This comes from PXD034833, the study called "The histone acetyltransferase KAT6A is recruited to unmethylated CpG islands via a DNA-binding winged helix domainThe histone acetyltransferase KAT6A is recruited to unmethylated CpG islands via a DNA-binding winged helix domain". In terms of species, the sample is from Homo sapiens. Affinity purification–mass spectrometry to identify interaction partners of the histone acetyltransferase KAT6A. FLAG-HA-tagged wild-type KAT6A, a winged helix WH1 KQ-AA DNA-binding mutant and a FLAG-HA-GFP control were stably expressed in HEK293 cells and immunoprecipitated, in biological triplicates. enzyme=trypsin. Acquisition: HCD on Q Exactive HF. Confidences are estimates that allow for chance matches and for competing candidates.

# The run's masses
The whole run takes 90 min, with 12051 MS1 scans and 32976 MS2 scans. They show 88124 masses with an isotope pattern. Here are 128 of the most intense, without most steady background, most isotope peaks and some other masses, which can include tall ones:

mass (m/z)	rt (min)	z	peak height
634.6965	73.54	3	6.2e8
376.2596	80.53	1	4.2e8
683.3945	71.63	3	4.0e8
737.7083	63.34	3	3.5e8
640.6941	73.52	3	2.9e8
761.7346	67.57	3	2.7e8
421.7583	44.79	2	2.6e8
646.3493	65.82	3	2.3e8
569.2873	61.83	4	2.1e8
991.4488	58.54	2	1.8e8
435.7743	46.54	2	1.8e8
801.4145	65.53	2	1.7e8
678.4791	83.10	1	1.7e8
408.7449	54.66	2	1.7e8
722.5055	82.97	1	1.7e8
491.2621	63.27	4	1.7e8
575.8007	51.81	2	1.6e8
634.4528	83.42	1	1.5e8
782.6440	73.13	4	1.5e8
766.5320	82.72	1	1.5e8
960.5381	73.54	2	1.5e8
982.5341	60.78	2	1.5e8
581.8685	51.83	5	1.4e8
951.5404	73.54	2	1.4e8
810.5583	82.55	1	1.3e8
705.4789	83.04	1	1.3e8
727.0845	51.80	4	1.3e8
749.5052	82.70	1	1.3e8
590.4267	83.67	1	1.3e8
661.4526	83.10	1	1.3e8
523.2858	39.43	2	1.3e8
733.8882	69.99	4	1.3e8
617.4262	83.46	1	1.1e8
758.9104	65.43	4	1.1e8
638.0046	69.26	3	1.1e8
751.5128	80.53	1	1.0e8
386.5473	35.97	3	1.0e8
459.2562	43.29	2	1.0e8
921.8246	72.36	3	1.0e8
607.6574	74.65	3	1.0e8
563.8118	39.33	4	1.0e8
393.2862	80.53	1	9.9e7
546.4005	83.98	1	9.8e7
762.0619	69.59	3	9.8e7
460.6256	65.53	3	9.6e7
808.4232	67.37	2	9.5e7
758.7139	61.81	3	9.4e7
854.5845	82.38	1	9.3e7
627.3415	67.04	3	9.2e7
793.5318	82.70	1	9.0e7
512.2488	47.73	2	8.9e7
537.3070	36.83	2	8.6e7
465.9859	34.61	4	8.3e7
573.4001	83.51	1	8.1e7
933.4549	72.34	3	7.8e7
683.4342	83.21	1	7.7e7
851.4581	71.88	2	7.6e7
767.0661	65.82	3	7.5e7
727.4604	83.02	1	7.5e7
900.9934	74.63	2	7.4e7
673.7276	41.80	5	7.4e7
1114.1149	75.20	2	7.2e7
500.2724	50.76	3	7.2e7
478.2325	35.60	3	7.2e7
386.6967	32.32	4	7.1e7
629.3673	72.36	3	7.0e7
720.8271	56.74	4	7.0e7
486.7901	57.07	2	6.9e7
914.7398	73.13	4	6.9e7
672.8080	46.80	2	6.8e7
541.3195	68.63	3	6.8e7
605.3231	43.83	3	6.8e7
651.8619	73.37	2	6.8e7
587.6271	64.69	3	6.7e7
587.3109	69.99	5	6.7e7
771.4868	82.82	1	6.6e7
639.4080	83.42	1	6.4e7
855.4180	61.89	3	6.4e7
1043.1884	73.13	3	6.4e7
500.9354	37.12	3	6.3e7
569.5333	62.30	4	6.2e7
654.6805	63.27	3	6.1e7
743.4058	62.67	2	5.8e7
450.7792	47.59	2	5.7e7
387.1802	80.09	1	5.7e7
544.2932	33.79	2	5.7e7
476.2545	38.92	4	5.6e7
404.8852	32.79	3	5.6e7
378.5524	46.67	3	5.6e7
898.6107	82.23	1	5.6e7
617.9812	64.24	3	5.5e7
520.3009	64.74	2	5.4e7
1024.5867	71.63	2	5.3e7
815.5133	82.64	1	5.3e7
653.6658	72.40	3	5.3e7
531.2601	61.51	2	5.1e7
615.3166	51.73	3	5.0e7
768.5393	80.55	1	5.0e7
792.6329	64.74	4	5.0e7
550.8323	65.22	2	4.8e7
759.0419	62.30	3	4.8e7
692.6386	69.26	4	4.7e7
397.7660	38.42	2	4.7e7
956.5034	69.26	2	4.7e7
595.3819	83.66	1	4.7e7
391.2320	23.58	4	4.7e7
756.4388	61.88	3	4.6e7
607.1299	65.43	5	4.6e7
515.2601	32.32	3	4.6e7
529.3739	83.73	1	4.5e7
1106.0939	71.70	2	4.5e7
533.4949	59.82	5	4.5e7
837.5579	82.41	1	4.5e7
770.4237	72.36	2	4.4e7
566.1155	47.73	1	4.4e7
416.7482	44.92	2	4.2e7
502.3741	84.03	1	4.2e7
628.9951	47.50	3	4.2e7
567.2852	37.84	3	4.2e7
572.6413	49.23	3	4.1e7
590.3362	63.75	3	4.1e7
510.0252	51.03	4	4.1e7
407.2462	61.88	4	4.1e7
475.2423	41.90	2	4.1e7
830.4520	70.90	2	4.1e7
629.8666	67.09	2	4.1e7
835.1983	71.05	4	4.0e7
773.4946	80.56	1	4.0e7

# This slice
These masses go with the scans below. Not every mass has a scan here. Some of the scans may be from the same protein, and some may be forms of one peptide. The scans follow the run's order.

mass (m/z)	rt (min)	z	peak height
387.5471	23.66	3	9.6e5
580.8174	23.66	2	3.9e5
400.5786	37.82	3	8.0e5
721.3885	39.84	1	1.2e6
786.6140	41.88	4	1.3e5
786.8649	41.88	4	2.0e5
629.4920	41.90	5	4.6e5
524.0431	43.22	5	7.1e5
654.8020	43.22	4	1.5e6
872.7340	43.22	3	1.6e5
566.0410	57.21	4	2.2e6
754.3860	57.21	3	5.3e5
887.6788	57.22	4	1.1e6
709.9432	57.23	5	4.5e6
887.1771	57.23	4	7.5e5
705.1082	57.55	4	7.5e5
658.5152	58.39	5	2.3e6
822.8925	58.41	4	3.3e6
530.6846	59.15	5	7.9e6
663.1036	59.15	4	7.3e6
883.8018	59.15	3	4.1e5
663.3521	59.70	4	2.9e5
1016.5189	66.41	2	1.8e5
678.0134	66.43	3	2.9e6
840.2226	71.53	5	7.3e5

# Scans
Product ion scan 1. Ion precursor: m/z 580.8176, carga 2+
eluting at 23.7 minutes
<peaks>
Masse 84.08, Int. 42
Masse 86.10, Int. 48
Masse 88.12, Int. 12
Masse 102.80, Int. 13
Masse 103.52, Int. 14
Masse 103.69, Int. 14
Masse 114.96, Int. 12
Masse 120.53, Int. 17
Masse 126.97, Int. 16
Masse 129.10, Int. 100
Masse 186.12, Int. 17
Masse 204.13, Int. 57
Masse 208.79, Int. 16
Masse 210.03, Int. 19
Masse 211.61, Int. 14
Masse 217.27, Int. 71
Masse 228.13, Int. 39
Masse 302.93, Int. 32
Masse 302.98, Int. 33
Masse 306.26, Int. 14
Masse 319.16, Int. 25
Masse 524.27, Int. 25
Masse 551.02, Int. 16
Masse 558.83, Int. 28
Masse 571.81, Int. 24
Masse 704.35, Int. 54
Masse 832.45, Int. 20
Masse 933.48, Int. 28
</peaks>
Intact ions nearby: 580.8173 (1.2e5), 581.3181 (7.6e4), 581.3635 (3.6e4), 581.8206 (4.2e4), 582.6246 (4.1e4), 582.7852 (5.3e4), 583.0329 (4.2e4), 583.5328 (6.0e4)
Ranking:
1. LNTKATNVDGK (0.99)
Protein: Histone acetyltransferase KAT6A (KAT6A, Q92794)
Annotated peaks: imm(K-NH3) 84.08 | imm(L/I) 86.10 | y1-H2O 129.10 | y2-H2O 186.12 | y2 204.13 | b2 228.13 | y3 319.16 | y10 2+ 524.27 | precursor-H2O 2+ 571.81 | y7 704.35 | y8 832.45 | y9 933.48

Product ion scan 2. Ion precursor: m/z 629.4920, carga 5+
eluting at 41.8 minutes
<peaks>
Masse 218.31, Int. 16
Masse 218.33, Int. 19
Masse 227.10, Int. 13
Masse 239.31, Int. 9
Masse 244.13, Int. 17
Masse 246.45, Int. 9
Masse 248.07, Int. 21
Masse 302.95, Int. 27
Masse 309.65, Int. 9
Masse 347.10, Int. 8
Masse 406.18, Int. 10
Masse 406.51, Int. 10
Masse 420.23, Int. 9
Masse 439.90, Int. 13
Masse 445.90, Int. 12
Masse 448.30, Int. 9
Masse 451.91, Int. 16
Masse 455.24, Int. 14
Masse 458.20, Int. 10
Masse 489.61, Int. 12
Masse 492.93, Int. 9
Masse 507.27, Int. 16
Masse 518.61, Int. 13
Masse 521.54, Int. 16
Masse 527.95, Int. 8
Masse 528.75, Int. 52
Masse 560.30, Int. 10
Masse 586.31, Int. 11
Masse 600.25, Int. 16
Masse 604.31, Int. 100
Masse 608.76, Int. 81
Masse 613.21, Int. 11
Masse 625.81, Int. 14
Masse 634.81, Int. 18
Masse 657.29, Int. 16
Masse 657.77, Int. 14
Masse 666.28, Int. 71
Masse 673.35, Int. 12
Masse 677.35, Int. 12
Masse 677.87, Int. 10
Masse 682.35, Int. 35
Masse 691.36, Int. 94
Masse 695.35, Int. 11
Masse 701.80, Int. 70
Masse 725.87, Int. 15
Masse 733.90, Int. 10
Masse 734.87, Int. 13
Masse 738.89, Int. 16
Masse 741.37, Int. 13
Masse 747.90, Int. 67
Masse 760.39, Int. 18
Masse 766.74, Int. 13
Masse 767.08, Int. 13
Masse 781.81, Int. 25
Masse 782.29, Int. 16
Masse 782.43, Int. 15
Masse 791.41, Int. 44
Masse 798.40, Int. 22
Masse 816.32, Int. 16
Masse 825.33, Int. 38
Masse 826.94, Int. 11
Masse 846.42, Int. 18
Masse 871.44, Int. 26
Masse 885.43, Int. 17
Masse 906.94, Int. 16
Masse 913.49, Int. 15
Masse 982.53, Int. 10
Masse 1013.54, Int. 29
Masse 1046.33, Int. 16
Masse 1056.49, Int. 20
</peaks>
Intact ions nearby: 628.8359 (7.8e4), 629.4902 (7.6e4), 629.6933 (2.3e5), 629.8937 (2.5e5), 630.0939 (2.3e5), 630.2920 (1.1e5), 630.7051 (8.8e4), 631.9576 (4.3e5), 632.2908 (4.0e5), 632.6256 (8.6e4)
Ranking:
1. EQNREKKPEELISC(+57.02)ADC(+57.02)GNSGHPSC(+57.02)LK (0.99)
Protein: Histone acetyltransferase KAT6A (KAT6A, Q92794)
Annotated peaks: internal PE 227.10 | internal SC(+57.02) 248.07 | internal C(+57.02)AD 347.10 | y11 3+ 406.18 | y11 3+ 13C 406.51 | y3 420.23 | y14 3+ 521.54 | b13 3+ 527.95 | y10 2+ 528.75 | y11-NH3 2+ 600.25 | y5 604.31 | y11 2+ 608.76 | b10-H2O 2+ 625.81 | b10 2+ 634.81 | b5 657.29 | y12-NH3 2+ 657.77 | y12 2+ 666.28 | b11-H2O 2+ 682.35 | b11 2+ 691.36 | y13 2+ 701.80 | b12-H2O 2+ 738.89 | y6 741.37 | b12 2+ 747.90 | y14 2+ 781.81 | b13 2+ 791.41 | y7 798.40 | y15-H2O 2+ 816.32 | y15 2+ 825.33 | b14 2+ 871.44 | y8 885.43 | b15 2+ 906.94 | b7 913.49 | y10 1056.49

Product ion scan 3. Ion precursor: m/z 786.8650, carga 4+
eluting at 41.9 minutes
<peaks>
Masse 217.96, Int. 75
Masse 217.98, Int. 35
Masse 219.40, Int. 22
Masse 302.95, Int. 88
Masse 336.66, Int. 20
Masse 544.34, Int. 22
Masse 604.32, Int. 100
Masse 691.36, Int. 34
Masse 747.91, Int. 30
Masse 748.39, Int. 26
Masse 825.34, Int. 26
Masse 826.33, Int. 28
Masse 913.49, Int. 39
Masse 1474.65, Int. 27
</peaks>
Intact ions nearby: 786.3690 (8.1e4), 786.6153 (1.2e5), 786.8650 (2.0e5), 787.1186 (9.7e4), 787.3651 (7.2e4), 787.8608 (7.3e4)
Ranking:
1. EQNREKKPEELISC(+57.02)ADC(+57.02)GNSGHPSC(+57.02)LK via the M+1 peak (0.60)
Protein: Histone acetyltransferase KAT6A (KAT6A, Q92794), if the peptide is right
Annotated peaks: y5 604.32 | b11 2+ 691.36 | b12 2+ 747.91 | y15 2+ 825.34 | b7 913.49

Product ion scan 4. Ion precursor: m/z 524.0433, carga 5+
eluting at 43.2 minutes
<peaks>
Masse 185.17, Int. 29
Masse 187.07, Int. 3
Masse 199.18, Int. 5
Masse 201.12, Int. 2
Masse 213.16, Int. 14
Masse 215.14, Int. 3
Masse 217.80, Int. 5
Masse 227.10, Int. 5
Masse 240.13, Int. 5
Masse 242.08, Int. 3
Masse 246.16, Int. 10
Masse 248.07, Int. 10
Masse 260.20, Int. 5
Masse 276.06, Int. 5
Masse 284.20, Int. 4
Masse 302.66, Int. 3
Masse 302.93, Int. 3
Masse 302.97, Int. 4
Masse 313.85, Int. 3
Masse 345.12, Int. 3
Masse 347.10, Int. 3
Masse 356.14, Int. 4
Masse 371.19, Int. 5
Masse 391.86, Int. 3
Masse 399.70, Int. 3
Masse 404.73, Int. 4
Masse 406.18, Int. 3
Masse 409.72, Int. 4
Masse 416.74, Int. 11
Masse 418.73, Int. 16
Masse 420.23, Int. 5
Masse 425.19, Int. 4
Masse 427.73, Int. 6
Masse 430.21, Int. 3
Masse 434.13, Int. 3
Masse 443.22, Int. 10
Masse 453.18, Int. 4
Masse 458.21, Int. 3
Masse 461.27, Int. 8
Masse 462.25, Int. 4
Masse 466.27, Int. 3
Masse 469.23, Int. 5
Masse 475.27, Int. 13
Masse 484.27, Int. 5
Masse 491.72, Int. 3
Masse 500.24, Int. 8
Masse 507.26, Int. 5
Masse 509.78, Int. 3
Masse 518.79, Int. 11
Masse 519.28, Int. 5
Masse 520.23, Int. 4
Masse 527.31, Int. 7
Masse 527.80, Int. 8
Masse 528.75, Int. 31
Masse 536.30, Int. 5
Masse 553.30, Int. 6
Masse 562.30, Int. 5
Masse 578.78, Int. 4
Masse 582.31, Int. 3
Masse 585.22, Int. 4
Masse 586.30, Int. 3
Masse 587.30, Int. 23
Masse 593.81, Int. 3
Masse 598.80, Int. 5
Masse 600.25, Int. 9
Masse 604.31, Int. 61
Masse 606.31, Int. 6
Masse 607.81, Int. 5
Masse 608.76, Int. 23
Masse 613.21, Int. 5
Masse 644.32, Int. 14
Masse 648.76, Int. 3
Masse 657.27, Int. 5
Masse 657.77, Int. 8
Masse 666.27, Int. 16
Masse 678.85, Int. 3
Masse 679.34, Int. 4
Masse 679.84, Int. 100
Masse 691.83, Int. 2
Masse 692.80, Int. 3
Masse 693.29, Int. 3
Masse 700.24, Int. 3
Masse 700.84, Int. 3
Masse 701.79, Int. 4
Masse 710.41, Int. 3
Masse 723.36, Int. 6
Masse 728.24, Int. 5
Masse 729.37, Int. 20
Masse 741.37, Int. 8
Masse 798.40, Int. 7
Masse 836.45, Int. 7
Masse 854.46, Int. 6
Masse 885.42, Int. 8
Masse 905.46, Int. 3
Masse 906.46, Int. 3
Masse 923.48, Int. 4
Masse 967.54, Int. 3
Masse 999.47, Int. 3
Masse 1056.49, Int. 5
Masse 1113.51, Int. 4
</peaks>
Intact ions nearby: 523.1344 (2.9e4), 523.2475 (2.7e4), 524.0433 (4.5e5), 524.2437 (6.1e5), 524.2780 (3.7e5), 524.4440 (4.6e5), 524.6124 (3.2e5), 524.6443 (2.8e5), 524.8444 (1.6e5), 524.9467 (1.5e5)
Against scan 2, this peptide measures about 527.24 Da lighter. The peaks in common include that scan's y7, y8, y10, y10 2+, y11 2+, y11 3+, y12 2+ and y13 2+. Shifted by that mass, divided by the ion's charge: that scan's b10 2+ to 371.19 (b6 2+ here), b11 2+ to 427.73 (b7 2+ here), b12 2+ to 484.27 (b8 2+ here), b13 2+ to 527.80 (b9 2+ here), b14 2+ to 607.81 (b10 2+ here).
Ranking:
1. EKKPEELISC(+57.02)ADC(+57.02)GNSGHPSC(+57.02)LK (0.99)
Protein: Histone acetyltransferase KAT6A (KAT6A, Q92794)
Annotated peaks: internal AD 187.07 | internal IS 201.12 | internal PE 227.10 | b2-H2O 240.13 | internal SC(+57.02) 248.07 | y2 260.20 | internal DC(+57.02) 276.06 | y5 2+ 302.66 | internal PSC(+57.02) 345.12 | internal C(+57.02)AD 347.10 | internal PEE 356.14 | b6 2+ 371.19 | y7 2+ 399.70 | y11 3+ 406.18 | b7-H2O 2+ 418.73 | y3 420.23 | b7 2+ 427.73 | internal SC(+57.02)AD 434.13 | y8 2+ 443.22 | internal PSC(+57.02)L 458.21 | b4-NH3 466.27 | internal PEEL 469.23 | b8-H2O 2+ 475.27 | b8 2+ 484.27 | y9-NH3 2+ 491.72 | y9 2+ 500.24 | y4 507.26 | b9-H2O 2+ 518.79 | b9-NH3 2+ 519.28 | y10-NH3 2+ 520.23 | b9 2+ 527.80 | y10 2+ 528.75 | internal PEELI 582.31 | y5-H2O 586.30 | b10-H2O 2+ 598.80 | y11-NH3 2+ 600.25 | y5 604.31 | b10 2+ 607.81 | y11 2+ 608.76 | y12-H2O 2+ 657.27 | y12-H2O 2+ 13C 657.77 | y12 2+ 666.27 | b12-H2O 2+ 691.83 | y13-NH3 2+ 693.29 | b12 2+ 700.84 | y13 2+ 701.79 | b6-H2O 723.36 | b6 741.37 | y7 798.40 | b7-H2O 836.45 | b7 854.46 | y8 885.42 | b8 967.54 | y9 999.47 | y10 1056.49

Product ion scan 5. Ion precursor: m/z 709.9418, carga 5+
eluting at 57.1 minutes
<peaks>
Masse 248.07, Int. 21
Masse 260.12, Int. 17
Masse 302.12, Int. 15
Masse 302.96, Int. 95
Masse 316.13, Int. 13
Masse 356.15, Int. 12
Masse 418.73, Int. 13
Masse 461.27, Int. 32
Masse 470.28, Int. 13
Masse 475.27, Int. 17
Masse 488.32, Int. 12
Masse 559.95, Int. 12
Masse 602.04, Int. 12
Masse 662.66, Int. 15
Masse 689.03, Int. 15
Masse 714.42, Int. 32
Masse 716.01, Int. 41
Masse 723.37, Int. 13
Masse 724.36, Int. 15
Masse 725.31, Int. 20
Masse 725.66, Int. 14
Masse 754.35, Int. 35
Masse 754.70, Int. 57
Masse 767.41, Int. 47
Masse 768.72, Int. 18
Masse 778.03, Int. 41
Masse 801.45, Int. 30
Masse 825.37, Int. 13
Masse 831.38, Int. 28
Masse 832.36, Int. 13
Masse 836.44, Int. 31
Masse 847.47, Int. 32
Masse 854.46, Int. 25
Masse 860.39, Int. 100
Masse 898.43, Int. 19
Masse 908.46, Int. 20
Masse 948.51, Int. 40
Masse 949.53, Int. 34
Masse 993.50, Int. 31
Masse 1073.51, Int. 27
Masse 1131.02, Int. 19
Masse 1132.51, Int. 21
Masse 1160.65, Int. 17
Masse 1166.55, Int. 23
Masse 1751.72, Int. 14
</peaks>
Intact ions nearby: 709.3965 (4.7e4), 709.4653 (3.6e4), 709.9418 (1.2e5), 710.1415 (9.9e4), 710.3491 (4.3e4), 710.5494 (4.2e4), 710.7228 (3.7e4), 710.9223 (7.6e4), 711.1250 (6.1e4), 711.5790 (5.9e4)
Compared with scan 4, the neutral mass is about 929.49 Da heavier. Recurring here: that scan's b7. Moved by the same mass, divided by the ion's charge: scan 4's y5 2+ to 767.41 (y13 2+ here), y10 2+ to 993.50 (y18 2+ here), y11 2+ to 1073.51 (y19 2+ here), y11 3+ to 716.01 (y19 3+ here), y12 2+ to 1131.02 (y20 2+ here).
Ranking:
1. EKKPEELISC(+57.02)ADC(+57.02)GNSGHPSC(+57.02)LKFSPELTVR (0.90)
Protein: Histone acetyltransferase KAT6A (KAT6A, Q92794)
Annotated peaks: internal SC(+57.02) 248.07 | internal PEE 356.15 | b7-H2O 2+ 418.73 | b8-H2O 2+ 475.27 | y4 488.32 | y6 714.42 | y19 3+ 716.01 | b6-H2O 723.37 | y20 3+ 754.35 | y20 3+ 13C 754.70 | y13 2+ 767.41 | y21 3+ 778.03 | y7 801.45 | y22 3+ 831.38 | b7-H2O 836.44 | b7 854.46 | y23 3+ 860.39 | y8 948.51 | b8-H2O 949.53 | y18 2+ 993.50 | y19 2+ 1073.51 | y20 2+ 1131.02 | y21 2+ 1166.55

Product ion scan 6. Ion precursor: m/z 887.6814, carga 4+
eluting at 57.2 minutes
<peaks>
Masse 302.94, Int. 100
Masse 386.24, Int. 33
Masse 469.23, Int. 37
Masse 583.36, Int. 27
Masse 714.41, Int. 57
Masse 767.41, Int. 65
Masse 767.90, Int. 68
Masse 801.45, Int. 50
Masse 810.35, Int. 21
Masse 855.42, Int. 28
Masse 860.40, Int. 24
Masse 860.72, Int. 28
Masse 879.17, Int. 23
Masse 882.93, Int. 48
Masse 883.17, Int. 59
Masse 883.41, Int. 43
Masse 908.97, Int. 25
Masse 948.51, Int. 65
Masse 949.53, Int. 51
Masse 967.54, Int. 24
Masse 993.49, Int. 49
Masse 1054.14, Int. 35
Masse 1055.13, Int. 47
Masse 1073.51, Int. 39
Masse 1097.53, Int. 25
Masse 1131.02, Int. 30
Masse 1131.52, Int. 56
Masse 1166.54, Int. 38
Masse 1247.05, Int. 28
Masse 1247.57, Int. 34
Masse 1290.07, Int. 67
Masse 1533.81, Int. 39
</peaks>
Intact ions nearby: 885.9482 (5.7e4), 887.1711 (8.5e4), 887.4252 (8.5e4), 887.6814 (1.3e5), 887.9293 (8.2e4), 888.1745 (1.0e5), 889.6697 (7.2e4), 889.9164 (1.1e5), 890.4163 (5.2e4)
Ranking:
1. EKKPEELISC(+57.02)ADC(+57.02)GNSGHPSC(+57.02)LKFSPELTVR via the M+2 peak (0.90)
Protein: Histone acetyltransferase KAT6A (KAT6A, Q92794)
Annotated peaks: b3 386.24 | internal PEEL 469.23 | y6 714.41 | y13 2+ 767.41 | y13 2+ 13C 767.90 | y7 801.45 | y23 3+ 860.40 | precursor-NH3 4+ 882.93 | precursor-NH3 4+ 13C 883.17 | y8 948.51 | b8-H2O 949.53 | b8 967.54 | y18 2+ 993.49 | y28 3+ 1054.14 | y19 2+ 1073.51 | y20 2+ 1131.02 | y20 2+ 13C 1131.52 | y21 2+ 1166.54 | y23 2+ 1290.07 | y13 1533.81

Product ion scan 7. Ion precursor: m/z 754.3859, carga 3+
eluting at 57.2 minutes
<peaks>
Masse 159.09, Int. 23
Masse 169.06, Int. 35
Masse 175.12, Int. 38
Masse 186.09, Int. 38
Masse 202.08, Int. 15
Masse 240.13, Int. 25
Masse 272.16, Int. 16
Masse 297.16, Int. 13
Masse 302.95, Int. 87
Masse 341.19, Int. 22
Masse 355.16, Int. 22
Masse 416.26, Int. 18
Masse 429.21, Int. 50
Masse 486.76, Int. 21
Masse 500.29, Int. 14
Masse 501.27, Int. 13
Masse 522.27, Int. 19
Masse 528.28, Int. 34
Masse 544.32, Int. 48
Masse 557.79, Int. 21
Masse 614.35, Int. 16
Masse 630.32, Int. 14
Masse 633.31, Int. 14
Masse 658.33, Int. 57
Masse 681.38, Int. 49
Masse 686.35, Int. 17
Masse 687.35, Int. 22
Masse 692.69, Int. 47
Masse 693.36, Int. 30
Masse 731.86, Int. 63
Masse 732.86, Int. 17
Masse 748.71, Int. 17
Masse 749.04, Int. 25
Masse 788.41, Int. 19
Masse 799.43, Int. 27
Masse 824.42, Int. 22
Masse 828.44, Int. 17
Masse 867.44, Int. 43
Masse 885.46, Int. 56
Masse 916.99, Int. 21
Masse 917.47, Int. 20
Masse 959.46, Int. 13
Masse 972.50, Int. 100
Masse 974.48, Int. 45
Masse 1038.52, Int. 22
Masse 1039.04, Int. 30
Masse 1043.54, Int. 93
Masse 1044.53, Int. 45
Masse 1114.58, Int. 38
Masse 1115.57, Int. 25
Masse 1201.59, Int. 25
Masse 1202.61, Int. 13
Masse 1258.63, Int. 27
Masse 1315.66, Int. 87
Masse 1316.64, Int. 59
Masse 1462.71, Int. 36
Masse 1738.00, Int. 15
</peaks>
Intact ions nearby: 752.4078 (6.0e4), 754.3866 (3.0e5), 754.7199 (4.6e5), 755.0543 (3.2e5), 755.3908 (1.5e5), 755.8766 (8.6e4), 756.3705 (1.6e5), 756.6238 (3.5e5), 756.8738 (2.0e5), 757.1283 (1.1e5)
Ranking:
1. GQKDVSALFGGSAASGFHQQLR (0.99)
Protein: Histone acetyltransferase KAT6A (KAT6A, Q92794)
Annotated peaks: b2-NH3 169.06 | y1 175.12 | b2 186.09 | internal GGS 202.08 | internal SAL 272.16 | b3-NH3 297.16 | y5 2+ 341.19 | y3 416.26 | b4 429.21 | y8 2+ 486.76 | a5 500.29 | y9 2+ 522.27 | b5 528.28 | y4 544.32 | y10 2+ 557.79 | y13 2+ 658.33 | y5 681.38 | b7 686.35 | y20 3+ 692.69 | y14 2+ 731.86 | precursor-NH3 3+ 748.71 | precursor-NH3 3+ 13C 749.04 | y15 2+ 788.41 | b8 799.43 | y6 828.44 | y17 2+ 867.44 | y7 885.46 | y18 2+ 916.99 | y8 972.50 | y19 2+ 974.48 | y20 2+ 1038.52 | y9 1043.54 | y10 1114.58 | y11 1201.59 | y12 1258.63 | y13 1315.66 | y14 1462.71

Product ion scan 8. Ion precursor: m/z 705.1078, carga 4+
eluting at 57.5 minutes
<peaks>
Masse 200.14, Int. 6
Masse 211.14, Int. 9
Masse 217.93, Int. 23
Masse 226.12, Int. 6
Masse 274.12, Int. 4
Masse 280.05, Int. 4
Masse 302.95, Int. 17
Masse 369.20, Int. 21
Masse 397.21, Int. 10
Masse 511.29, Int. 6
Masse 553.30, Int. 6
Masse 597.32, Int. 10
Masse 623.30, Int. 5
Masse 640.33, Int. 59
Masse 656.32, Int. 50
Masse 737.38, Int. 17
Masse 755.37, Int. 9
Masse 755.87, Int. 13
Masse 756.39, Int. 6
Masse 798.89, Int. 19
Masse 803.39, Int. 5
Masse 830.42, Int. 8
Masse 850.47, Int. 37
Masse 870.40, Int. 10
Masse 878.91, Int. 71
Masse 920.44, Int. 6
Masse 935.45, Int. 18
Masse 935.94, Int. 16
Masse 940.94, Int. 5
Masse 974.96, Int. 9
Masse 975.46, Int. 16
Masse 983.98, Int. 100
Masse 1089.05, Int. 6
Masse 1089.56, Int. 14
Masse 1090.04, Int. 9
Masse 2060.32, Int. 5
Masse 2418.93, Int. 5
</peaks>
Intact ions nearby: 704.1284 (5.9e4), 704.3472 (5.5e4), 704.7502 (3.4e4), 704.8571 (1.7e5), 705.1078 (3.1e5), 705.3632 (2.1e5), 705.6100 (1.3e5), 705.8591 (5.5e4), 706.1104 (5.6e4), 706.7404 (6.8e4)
Ranking:
1. DKPVAEPIPIC(+57.02)SFC(+57.02)LGTKEQNREK via the M+1 peak (0.90)
Protein: Histone acetyltransferase KAT6A (KAT6A, Q92794)
Annotated peaks: internal PI 211.14 | b2-H2O 226.12 | internal IC(+57.02) 274.12 | b7 2+ 369.20 | internal PVAE 397.21 | b5 511.29 | b6-NH3 623.30 | b6 640.33 | y16 3+ 656.32 | b7 737.38 | y12 2+ 755.37 | y12 2+ 13C 755.87 | y13 2+ 798.89 | y6 803.39 | b8 850.47 | y14-NH3 2+ 870.40 | y14 2+ 878.91 | y15 2+ 935.45 | y16-NH3 2+ 975.46 | y16 2+ 983.98 | y18 2+ 1089.05 | y9 1089.56

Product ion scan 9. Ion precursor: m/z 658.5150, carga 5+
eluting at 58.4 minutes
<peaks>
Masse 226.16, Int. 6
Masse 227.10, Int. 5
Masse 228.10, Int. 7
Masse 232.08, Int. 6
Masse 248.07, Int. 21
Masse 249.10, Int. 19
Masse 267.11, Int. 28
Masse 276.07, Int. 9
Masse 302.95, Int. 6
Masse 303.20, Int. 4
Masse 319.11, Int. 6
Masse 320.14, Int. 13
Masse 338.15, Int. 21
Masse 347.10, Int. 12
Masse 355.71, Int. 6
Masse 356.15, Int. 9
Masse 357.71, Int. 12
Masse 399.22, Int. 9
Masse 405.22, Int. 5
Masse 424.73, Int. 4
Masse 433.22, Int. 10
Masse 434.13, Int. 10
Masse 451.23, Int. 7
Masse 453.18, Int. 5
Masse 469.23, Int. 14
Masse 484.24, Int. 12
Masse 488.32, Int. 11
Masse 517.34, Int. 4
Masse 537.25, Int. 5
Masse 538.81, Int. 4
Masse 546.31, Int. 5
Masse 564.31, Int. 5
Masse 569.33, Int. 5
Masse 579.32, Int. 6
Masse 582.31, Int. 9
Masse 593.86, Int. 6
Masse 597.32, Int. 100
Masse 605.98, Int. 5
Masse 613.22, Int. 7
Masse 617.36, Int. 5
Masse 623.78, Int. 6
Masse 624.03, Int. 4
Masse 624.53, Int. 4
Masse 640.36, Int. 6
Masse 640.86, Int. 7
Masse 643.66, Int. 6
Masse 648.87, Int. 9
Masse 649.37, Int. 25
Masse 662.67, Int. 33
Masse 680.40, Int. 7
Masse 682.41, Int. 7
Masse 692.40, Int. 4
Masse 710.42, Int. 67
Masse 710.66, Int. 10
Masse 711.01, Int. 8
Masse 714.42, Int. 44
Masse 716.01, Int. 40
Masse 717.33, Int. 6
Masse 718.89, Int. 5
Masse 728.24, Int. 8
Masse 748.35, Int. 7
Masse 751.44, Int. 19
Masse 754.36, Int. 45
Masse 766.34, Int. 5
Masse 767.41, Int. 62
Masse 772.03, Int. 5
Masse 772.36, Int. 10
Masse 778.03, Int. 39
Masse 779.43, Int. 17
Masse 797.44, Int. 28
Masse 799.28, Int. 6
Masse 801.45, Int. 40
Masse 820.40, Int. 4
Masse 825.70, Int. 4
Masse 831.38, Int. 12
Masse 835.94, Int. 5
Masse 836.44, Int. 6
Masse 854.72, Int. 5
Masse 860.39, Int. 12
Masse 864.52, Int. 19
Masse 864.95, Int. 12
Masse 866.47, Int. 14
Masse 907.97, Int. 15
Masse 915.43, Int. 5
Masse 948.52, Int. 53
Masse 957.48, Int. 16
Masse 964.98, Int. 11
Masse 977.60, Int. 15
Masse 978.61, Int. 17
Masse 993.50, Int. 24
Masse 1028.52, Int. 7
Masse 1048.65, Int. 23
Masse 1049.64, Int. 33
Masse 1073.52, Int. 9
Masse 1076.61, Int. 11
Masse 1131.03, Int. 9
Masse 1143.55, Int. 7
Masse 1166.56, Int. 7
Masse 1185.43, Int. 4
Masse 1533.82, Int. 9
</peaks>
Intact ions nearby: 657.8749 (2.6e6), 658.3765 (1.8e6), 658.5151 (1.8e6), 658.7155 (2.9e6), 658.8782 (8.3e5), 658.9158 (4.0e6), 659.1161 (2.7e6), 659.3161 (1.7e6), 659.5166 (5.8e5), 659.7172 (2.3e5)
Compared with scan 5, the neutral mass is about 257.13 Da lighter. Shared peaks include scan 5's y19 2+, y19 3+, y20 2+, y20 3+, y21 2+, y21 3+, y22 3+ and y23 3+. Shifted by that mass: scan 5's b7 to 597.32 (b5 here).
Ranking:
1. KPEELISC(+57.02)ADC(+57.02)GNSGHPSC(+57.02)LKFSPELTVR (0.99)
Protein: Histone acetyltransferase KAT6A (KAT6A, Q92794)
Annotated peaks: b2 226.16 | internal PE 227.10 | internal C(+57.02)A 232.08 | internal SC(+57.02) 248.07 | internal DC(+57.02) 276.07 | internal SC(+57.02)A 319.11 | internal C(+57.02)AD 347.10 | b6 2+ 355.71 | internal PEE 356.15 | y6 2+ 357.71 | b7 2+ 399.22 | internal SC(+57.02)AD 434.13 | internal PEEL 469.23 | b4 484.24 | y4 488.32 | y9 2+ 538.81 | a5 569.33 | b5-H2O 579.32 | internal PEELI 582.31 | b5 597.32 | y5 617.36 | y17 3+ 643.66 | y18 3+ 662.67 | a6 682.41 | b6-H2O 692.40 | b6 710.42 | y6 714.42 | y19 3+ 716.01 | y12 2+ 718.89 | y20 3+ 754.36 | y13 2+ 767.41 | y21 3+ 778.03 | b7-H2O 779.43 | b7 797.44 | y7 801.45 | y22 3+ 831.38 | y14 2+ 835.94 | y14 2+ 13C 836.44 | y23 3+ 860.39 | y16 2+ 907.97 | y8 948.52 | b8 957.48 | y17 2+ 964.98 | y18 2+ 993.50 | b9 1028.52 | y19 2+ 1073.52 | y9 1076.61 | y20 2+ 1131.03 | y21 2+ 1166.56 | y13 1533.82
Likely co-fragmented peptide: EHALLAYTLGVK/2 at m/z 657.87, with b2 267.11 | y3 303.20 | b3 338.15 | y5 517.34 | b5 564.31 | y6 680.40 | y7 751.44 | y8 864.52 | y9 977.60 | y10 1048.65

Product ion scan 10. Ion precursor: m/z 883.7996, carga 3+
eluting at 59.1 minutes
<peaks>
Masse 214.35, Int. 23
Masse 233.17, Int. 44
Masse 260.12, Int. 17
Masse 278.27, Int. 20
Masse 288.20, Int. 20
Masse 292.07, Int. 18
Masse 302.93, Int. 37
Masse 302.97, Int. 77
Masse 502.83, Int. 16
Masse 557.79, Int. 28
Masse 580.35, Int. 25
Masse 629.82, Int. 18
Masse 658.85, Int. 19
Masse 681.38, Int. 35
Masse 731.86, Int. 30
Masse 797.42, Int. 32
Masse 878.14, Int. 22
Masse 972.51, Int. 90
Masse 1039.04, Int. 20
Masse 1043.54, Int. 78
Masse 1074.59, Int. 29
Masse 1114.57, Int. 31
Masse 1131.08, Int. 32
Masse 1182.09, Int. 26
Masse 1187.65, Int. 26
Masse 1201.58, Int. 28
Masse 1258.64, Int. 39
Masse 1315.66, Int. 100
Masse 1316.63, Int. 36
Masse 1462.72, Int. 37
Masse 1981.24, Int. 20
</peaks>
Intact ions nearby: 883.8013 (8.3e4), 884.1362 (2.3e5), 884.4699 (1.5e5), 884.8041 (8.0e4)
Relative to scan 7, this peptide measures about 388.24 Da heavier. Shared peaks include that scan's y9, y10, y10 2+, y11, y12, y13, y14 and y14 2+. Shifted by that mass: that scan's b7 to 1074.59 (b10 here).
Ranking:
1. FLKGQKDVSALFGGSAASGFHQQLR (0.90)
Protein: Histone acetyltransferase KAT6A (KAT6A, Q92794)
Annotated peaks: a2 233.17 | y2 288.20 | y10 2+ 557.79 | y12 2+ 629.82 | y5 681.38 | y14 2+ 731.86 | precursor-NH3 3+ 878.14 | y8 972.51 | y9 1043.54 | b10 1074.59 | y10 1114.57 | y22 2+ 1131.08 | y11 1201.58 | y12 1258.64 | y13 1315.66 | y14 1462.72

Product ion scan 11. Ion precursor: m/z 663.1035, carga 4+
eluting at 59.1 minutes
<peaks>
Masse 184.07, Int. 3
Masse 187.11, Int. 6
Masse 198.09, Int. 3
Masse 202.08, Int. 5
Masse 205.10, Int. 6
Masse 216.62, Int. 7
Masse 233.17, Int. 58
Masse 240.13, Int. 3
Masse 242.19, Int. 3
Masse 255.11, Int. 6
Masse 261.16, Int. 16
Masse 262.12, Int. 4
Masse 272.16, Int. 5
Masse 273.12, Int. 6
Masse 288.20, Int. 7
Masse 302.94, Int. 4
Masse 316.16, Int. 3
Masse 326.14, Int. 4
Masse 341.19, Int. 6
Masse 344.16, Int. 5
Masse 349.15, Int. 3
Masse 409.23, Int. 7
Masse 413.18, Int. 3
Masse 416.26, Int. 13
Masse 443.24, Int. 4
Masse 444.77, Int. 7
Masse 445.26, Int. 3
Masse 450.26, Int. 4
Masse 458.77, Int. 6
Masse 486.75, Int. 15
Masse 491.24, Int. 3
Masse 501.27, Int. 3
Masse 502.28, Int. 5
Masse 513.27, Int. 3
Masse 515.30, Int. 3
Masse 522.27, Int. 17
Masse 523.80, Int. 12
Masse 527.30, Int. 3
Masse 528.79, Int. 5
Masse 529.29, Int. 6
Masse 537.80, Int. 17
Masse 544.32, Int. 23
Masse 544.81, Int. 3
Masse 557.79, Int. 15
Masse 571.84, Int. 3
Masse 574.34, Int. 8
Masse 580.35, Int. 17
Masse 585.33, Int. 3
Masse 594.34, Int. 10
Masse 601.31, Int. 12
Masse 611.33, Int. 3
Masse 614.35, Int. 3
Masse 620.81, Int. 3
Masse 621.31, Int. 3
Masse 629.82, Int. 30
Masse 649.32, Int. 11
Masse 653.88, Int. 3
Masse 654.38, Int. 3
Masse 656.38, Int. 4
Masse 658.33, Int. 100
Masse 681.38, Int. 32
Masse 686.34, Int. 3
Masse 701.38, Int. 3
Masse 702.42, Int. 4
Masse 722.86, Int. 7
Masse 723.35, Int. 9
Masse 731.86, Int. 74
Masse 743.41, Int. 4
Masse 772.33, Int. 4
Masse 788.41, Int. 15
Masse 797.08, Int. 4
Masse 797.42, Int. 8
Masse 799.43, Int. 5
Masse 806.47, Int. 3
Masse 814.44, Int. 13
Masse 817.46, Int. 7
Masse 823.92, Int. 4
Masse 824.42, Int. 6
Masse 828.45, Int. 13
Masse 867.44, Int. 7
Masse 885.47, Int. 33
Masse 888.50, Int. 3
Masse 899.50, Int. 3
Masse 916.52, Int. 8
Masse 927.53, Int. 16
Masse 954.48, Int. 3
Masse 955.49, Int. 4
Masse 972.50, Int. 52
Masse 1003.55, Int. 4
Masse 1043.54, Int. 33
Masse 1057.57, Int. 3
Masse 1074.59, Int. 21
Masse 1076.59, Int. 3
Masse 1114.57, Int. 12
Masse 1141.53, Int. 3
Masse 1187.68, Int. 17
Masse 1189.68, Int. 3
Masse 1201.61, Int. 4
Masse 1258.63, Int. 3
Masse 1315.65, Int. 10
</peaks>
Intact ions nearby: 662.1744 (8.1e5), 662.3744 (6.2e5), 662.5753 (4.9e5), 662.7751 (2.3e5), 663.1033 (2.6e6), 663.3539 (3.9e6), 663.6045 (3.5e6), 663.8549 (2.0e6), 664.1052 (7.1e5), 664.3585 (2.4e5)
Same neutral mass as scan 10, in a different charge state and at about the same time. Shared peaks include scan 10's y9, y10, y10 2+, y11, y12, y12 2+, y13 and y14 2+.
Ranking:
1. FLKGQKDVSALFGGSAASGFHQQLR (0.99)
Protein: Histone acetyltransferase KAT6A (KAT6A, Q92794)
Annotated peaks: internal GGS-H2O 184.07 | internal VS 187.11 | internal GGS 202.08 | internal FG 205.10 | a2 233.17 | internal LK 242.19 | b2 261.16 | internal FGG 262.12 | internal SAL 272.16 | internal GGSA 273.12 | y2 288.20 | y5 2+ 341.19 | internal FGGS 349.15 | b7 2+ 409.23 | y3 416.26 | y7 2+ 443.24 | b8 2+ 458.77 | y8 2+ 486.75 | b9 2+ 502.28 | y9-H2O 2+ 513.27 | y9 2+ 522.27 | y4-NH3 527.30 | b10-H2O 2+ 528.79 | b10-H2O 2+ 13C 529.29 | b10 2+ 537.80 | y4 544.32 | y10 2+ 557.79 | b5 574.34 | b11-H2O 2+ 585.33 | b11 2+ 594.34 | y11 2+ 601.31 | y12-H2O 2+ 620.81 | y12-NH3 2+ 621.31 | y12 2+ 629.82 | y13-H2O 2+ 649.32 | y13 2+ 658.33 | y5 681.38 | b6 702.42 | y14-H2O 2+ 722.86 | y14-NH3 2+ 723.35 | y14 2+ 731.86 | y15 2+ 788.41 | y23 3+ 797.08 | y23 3+ 13C 797.42 | b7 817.46 | y16 2+ 823.92 | y16 2+ 13C 824.42 | y6 828.45 | y17 2+ 867.44 | y7 885.47 | b8-NH3 899.50 | b8 916.52 | y8-H2O 954.48 | y8-H2O 13C 955.49 | y8 972.50 | b9 1003.55 | y9 1043.54 | b10-NH3 1057.57 | b10 1074.59 | y10 1114.57 | b11 1187.68 | y11 1201.61 | y12 1258.63 | y13 1315.65

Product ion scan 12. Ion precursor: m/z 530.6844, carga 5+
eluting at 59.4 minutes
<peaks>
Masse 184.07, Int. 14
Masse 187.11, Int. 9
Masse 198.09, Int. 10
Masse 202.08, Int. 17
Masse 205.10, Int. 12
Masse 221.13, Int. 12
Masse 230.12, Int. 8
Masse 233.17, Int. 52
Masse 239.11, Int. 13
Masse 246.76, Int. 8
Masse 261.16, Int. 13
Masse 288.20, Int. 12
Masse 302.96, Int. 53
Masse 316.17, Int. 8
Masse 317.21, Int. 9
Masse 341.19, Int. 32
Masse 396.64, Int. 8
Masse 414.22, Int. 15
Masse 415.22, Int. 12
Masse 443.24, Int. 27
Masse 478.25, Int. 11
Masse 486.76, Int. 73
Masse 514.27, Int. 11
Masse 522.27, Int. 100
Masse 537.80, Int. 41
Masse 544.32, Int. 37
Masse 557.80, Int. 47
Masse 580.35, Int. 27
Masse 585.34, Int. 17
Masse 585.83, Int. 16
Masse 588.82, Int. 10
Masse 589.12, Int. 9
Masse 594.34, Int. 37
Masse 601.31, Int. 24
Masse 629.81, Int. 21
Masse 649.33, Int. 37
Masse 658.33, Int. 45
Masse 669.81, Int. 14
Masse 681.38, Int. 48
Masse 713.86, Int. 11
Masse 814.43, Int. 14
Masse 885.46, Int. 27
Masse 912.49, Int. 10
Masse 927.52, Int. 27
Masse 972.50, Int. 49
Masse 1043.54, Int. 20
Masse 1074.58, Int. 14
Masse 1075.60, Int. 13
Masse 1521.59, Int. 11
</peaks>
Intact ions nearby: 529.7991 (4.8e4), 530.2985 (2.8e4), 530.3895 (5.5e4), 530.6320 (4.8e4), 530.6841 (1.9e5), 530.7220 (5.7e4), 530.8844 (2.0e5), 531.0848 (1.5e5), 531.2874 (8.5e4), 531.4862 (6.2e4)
Same neutral mass as scan 11, at another charge and at about the same time. Shared peaks include that scan's y8, y8 2+, y9, y9 2+, y10 2+, y11 2+, y12 2+ and y13 2+.
Ranking:
1. FLKGQKDVSALFGGSAASGFHQQLR (0.99)
Protein: Histone acetyltransferase KAT6A (KAT6A, Q92794)
Annotated peaks: internal GGS-H2O 184.07 | internal VS 187.11 | internal GGS 202.08 | internal FG 205.10 | internal SAA 230.12 | a2 233.17 | b2 261.16 | y2 288.20 | y5 2+ 341.19 | y7 2+ 443.24 | y8-NH3 2+ 478.25 | y8 2+ 486.76 | y9 2+ 522.27 | b10 2+ 537.80 | y4 544.32 | y10 2+ 557.80 | b11-H2O 2+ 585.34 | b11-NH3 2+ 585.83 | b11 2+ 594.34 | y11 2+ 601.31 | y12 2+ 629.81 | y13-H2O 2+ 649.33 | y13 2+ 658.33 | y5 681.38 | y7 885.46 | y8 972.50 | y9 1043.54 | b10 1074.58

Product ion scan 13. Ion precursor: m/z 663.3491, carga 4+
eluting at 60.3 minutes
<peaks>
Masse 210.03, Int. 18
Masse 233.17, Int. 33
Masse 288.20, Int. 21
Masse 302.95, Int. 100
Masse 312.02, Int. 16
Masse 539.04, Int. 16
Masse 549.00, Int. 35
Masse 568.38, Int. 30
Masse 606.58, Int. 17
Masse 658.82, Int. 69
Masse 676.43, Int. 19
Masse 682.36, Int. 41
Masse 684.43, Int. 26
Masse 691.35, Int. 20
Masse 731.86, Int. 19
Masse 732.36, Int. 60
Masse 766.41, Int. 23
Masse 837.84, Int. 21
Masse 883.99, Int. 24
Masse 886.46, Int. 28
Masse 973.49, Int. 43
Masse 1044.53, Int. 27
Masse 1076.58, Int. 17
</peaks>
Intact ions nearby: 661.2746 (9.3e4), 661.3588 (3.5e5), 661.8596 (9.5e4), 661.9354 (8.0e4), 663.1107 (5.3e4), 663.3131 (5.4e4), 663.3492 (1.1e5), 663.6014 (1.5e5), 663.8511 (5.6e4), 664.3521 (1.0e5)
Compared with scan 12, this peptide measures about 0.98 Da heavier. Shared peaks include scan 12's y2. Shifted by that mass, divided by the ion's charge: scan 12's y5 to 682.36, y7 to 886.46, y8 to 973.49, y9 to 1044.53, y13 2+ to 658.82.
Ranking:
1. FLKGQKDVSALFGGSAASGFHQQ(+0.98)LR (0.55)
2. FLKGQKDVSALFGGSAASGFHQ(+0.98)QLR (0.35)
Protein: Histone acetyltransferase KAT6A (KAT6A, Q92794)
Annotated peaks (top candidate): a2 233.17 | y2 288.20 | y13 2+ 658.82 | y5 682.36 | b6-H2O 684.43 | y14 2+ 732.36 | y7 886.46 | y8 973.49 | y9 1044.53

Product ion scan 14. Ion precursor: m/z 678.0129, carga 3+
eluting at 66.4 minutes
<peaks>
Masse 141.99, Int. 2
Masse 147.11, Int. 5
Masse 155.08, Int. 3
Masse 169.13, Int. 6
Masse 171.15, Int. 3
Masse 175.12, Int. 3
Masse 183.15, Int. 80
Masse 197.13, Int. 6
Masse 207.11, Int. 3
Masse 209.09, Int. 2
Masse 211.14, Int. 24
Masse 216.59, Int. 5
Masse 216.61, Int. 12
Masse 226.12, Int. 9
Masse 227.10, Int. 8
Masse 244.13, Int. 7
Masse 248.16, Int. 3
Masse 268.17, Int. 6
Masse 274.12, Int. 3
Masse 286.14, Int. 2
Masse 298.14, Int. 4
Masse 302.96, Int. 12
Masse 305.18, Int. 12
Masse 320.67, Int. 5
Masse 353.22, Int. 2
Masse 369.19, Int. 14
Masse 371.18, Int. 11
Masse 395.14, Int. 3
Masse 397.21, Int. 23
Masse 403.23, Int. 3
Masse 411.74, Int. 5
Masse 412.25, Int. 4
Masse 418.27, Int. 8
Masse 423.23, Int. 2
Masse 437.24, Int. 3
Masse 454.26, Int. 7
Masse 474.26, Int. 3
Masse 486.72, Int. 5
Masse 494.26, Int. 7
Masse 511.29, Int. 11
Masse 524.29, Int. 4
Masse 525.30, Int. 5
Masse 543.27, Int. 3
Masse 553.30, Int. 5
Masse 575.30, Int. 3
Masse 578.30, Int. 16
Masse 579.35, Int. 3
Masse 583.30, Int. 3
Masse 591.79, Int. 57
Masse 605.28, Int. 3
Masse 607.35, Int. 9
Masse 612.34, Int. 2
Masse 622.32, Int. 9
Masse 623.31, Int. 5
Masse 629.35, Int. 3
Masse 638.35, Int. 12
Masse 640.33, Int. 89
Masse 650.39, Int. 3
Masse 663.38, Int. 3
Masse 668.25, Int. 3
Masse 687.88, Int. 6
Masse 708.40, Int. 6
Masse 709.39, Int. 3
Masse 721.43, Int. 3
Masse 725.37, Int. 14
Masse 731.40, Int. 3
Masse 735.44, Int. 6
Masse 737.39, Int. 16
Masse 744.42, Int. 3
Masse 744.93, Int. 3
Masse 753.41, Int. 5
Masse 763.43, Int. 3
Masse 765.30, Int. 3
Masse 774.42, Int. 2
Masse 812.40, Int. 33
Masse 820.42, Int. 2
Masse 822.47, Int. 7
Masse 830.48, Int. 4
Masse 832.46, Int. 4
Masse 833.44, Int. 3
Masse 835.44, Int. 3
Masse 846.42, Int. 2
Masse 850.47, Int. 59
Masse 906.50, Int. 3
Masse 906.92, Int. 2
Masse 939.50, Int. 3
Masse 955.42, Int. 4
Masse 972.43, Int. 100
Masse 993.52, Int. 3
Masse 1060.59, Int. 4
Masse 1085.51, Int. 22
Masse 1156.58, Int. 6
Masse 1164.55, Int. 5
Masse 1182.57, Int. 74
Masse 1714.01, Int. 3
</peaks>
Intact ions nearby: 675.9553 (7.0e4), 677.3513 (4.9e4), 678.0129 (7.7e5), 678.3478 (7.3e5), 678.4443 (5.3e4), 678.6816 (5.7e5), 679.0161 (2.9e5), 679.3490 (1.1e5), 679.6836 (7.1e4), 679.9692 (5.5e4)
Ranking:
1. DKPVAEPIPIC(+57.02)SFC(+57.02)LGTK (0.99)
Protein: Histone acetyltransferase KAT6A (KAT6A, Q92794)
Annotated peaks: y1 147.11 | internal PV-CO 169.13 | internal PI-CO 183.15 | internal PV 197.13 | internal PI 211.14 | b2-H2O 226.12 | b2-NH3 227.10 | b2 244.13 | y2 248.16 | internal PVA 268.17 | internal IC(+57.02) 274.12 | internal AEP 298.14 | y3 305.18 | b6 2+ 320.67 | b7 2+ 369.19 | internal PIC(+57.02) 371.18 | internal C(+57.02)SF 395.14 | internal PVAE 397.21 | y4 418.27 | b4-NH3 423.23 | internal EPIP 437.24 | b9 2+ 474.26 | y8 2+ 486.72 | b5-NH3 494.26 | b5 511.29 | y9 2+ 543.27 | y5 578.30 | y10 2+ 591.79 | internal PIC(+57.02)SF 605.28 | internal PVAEPI 607.35 | a6 612.34 | b6-H2O 622.32 | b6-NH3 623.31 | b6 640.33 | a7 709.39 | y6 725.37 | b7 737.39 | internal PIC(+57.02)SFC(+57.02) 765.30 | y7 812.40 | a8 822.47 | b8-H2O 832.46 | b8-NH3 833.44 | b8 850.47 | y8 972.43 | y9 1085.51 | y10-H2O 1164.55 | y10 1182.57

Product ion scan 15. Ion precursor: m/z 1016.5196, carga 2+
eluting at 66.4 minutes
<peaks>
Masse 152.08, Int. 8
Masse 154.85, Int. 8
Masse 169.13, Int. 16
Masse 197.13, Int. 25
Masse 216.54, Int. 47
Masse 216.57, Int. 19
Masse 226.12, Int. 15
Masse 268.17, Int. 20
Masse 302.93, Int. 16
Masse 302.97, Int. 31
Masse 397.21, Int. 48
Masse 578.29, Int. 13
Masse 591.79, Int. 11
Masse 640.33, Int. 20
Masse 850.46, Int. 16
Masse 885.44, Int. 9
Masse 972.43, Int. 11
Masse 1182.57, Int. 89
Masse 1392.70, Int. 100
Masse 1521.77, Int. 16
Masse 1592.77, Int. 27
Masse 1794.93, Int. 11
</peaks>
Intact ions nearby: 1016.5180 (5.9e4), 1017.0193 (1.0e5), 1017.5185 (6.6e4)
The same neutral mass as scan 14, at another charge and at about the same time. Recurring here: that scan's b6, b8, y5, y8, y10 and y10 2+.
Ranking:
1. DKPVAEPIPIC(+57.02)SFC(+57.02)LGTK (0.90)
Protein: Histone acetyltransferase KAT6A (KAT6A, Q92794)
Annotated peaks: internal PV-CO 169.13 | internal PV 197.13 | b2-H2O 226.12 | internal PVA 268.17 | internal PVAE 397.21 | y5 578.29 | y10 2+ 591.79 | b6 640.33 | b8 850.46 | y8 972.43 | y10 1182.57 | y12 1392.70 | y13 1521.77 | y14 1592.77

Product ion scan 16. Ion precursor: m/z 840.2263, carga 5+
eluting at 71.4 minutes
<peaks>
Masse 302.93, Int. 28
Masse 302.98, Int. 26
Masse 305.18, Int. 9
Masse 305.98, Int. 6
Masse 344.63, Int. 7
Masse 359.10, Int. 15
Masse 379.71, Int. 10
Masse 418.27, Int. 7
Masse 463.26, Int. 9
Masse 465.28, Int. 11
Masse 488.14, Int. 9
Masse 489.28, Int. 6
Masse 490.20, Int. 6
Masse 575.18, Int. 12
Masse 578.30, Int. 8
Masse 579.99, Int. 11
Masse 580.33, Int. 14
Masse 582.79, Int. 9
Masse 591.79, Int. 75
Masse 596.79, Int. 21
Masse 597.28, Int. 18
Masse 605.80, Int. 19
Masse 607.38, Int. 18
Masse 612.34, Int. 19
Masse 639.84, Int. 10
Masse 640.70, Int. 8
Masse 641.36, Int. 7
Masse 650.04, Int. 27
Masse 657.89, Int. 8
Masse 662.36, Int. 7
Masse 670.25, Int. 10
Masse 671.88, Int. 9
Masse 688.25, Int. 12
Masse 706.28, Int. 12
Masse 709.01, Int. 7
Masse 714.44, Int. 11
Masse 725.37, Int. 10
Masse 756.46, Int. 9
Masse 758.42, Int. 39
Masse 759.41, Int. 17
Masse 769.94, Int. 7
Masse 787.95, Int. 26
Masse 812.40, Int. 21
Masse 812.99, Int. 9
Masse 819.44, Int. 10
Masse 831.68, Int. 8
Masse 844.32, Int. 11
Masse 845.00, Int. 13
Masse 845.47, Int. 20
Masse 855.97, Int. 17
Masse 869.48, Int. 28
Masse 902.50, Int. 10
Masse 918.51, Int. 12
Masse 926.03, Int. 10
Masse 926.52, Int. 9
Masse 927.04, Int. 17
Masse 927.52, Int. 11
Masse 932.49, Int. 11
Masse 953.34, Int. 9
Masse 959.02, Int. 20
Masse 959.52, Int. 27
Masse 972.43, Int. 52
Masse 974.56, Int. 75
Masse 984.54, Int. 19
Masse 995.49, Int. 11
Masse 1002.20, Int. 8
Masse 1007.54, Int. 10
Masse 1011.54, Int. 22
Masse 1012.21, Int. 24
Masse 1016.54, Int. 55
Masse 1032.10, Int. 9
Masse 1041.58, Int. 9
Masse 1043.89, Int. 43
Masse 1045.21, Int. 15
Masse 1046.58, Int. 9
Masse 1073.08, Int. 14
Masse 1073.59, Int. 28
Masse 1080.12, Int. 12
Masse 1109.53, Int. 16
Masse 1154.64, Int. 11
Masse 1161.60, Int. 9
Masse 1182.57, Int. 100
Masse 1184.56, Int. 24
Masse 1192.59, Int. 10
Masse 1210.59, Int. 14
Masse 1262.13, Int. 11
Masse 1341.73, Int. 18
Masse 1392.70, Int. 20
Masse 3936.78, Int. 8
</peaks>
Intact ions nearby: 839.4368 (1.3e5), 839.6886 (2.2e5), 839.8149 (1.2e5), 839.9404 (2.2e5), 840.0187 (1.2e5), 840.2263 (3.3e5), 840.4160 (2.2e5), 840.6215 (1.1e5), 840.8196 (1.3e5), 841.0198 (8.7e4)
Ranking:
1. ESC(+57.02)ESLSC(+57.02)LPPVSLLPHEKDKPVAEPIPIC(+57.02)SFC(+57.02)LGTK via the M+2 peak (0.90)
Protein: Histone acetyltransferase KAT6A (KAT6A, Q92794)
Annotated peaks: y3 305.18 | b3-H2O 359.10 | y4 418.27 | b4-H2O 488.14 | internal C(+57.02)ESL 490.20 | b5-H2O 575.18 | y5 578.30 | y10-H2O 2+ 582.79 | y10 2+ 591.79 | internal PPVSLL 607.38 | b6-H2O 688.25 | b6 706.28 | y6 725.37 | y7 812.40 | b8 953.34 | y17 2+ 959.02 | y17 2+ 13C 959.52 | y8 972.43 | y27 3+ 1011.54 | y28 3+ 1043.89 | y10 1182.57 | y22 2+ 1262.13 | y12 1392.70

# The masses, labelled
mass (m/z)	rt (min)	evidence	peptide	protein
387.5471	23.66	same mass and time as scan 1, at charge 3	LNTKATNVDGK	KAT6A
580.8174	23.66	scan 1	LNTKATNVDGK	KAT6A
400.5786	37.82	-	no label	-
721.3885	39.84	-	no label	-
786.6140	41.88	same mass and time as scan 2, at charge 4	EQNREKKPEELISC(+57.02)ADC(+57.02)GNSGHPSC(+57.02)LK	KAT6A
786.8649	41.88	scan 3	EQNREKKPEELISC(+57.02)ADC(+57.02)GNSGHPSC(+57.02)LK via the M+1 peak (uncertain)	KAT6A, if the peptide is right
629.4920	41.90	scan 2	EQNREKKPEELISC(+57.02)ADC(+57.02)GNSGHPSC(+57.02)LK	KAT6A
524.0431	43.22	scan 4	EKKPEELISC(+57.02)ADC(+57.02)GNSGHPSC(+57.02)LK	KAT6A
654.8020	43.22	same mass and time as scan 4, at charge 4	EKKPEELISC(+57.02)ADC(+57.02)GNSGHPSC(+57.02)LK	KAT6A
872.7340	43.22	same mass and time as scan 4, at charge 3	EKKPEELISC(+57.02)ADC(+57.02)GNSGHPSC(+57.02)LK	KAT6A
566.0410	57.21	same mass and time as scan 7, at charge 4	GQKDVSALFGGSAASGFHQQLR	KAT6A
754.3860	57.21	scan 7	GQKDVSALFGGSAASGFHQQLR	KAT6A
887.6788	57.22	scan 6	EKKPEELISC(+57.02)ADC(+57.02)GNSGHPSC(+57.02)LKFSPELTVR via the M+2 peak	KAT6A
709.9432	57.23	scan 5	EKKPEELISC(+57.02)ADC(+57.02)GNSGHPSC(+57.02)LKFSPELTVR	KAT6A
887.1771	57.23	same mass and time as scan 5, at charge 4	EKKPEELISC(+57.02)ADC(+57.02)GNSGHPSC(+57.02)LKFSPELTVR	KAT6A
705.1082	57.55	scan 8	DKPVAEPIPIC(+57.02)SFC(+57.02)LGTKEQNREK via the M+1 peak	KAT6A
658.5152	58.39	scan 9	KPEELISC(+57.02)ADC(+57.02)GNSGHPSC(+57.02)LKFSPELTVR	KAT6A
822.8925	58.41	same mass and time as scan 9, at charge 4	KPEELISC(+57.02)ADC(+57.02)GNSGHPSC(+57.02)LKFSPELTVR	KAT6A
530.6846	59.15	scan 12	FLKGQKDVSALFGGSAASGFHQQLR	KAT6A
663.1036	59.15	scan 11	FLKGQKDVSALFGGSAASGFHQQLR	KAT6A
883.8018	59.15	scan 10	FLKGQKDVSALFGGSAASGFHQQLR	KAT6A
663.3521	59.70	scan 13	FLKGQKDVSALFGGSAASGFHQQ(+0.98)LR (site uncertain)	KAT6A
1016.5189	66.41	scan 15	DKPVAEPIPIC(+57.02)SFC(+57.02)LGTK	KAT6A
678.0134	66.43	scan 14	DKPVAEPIPIC(+57.02)SFC(+57.02)LGTK	KAT6A
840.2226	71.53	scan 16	ESC(+57.02)ESLSC(+57.02)LPPVSLLPHEKDKPVAEPIPIC(+57.02)SFC(+57.02)LGTK via the M+2 peak	KAT6A

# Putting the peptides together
- Scans 1, 2, 4, 5, 6, 7, 8, 9, 10, 11, 12, 13, 14, 15 and 16: 10 peptides of Histone acetyltransferase KAT6A (KAT6A, Q92794). These scans cover residues 124-148 and 169-251 of its 2004 residues. Scan 3 may belong here too.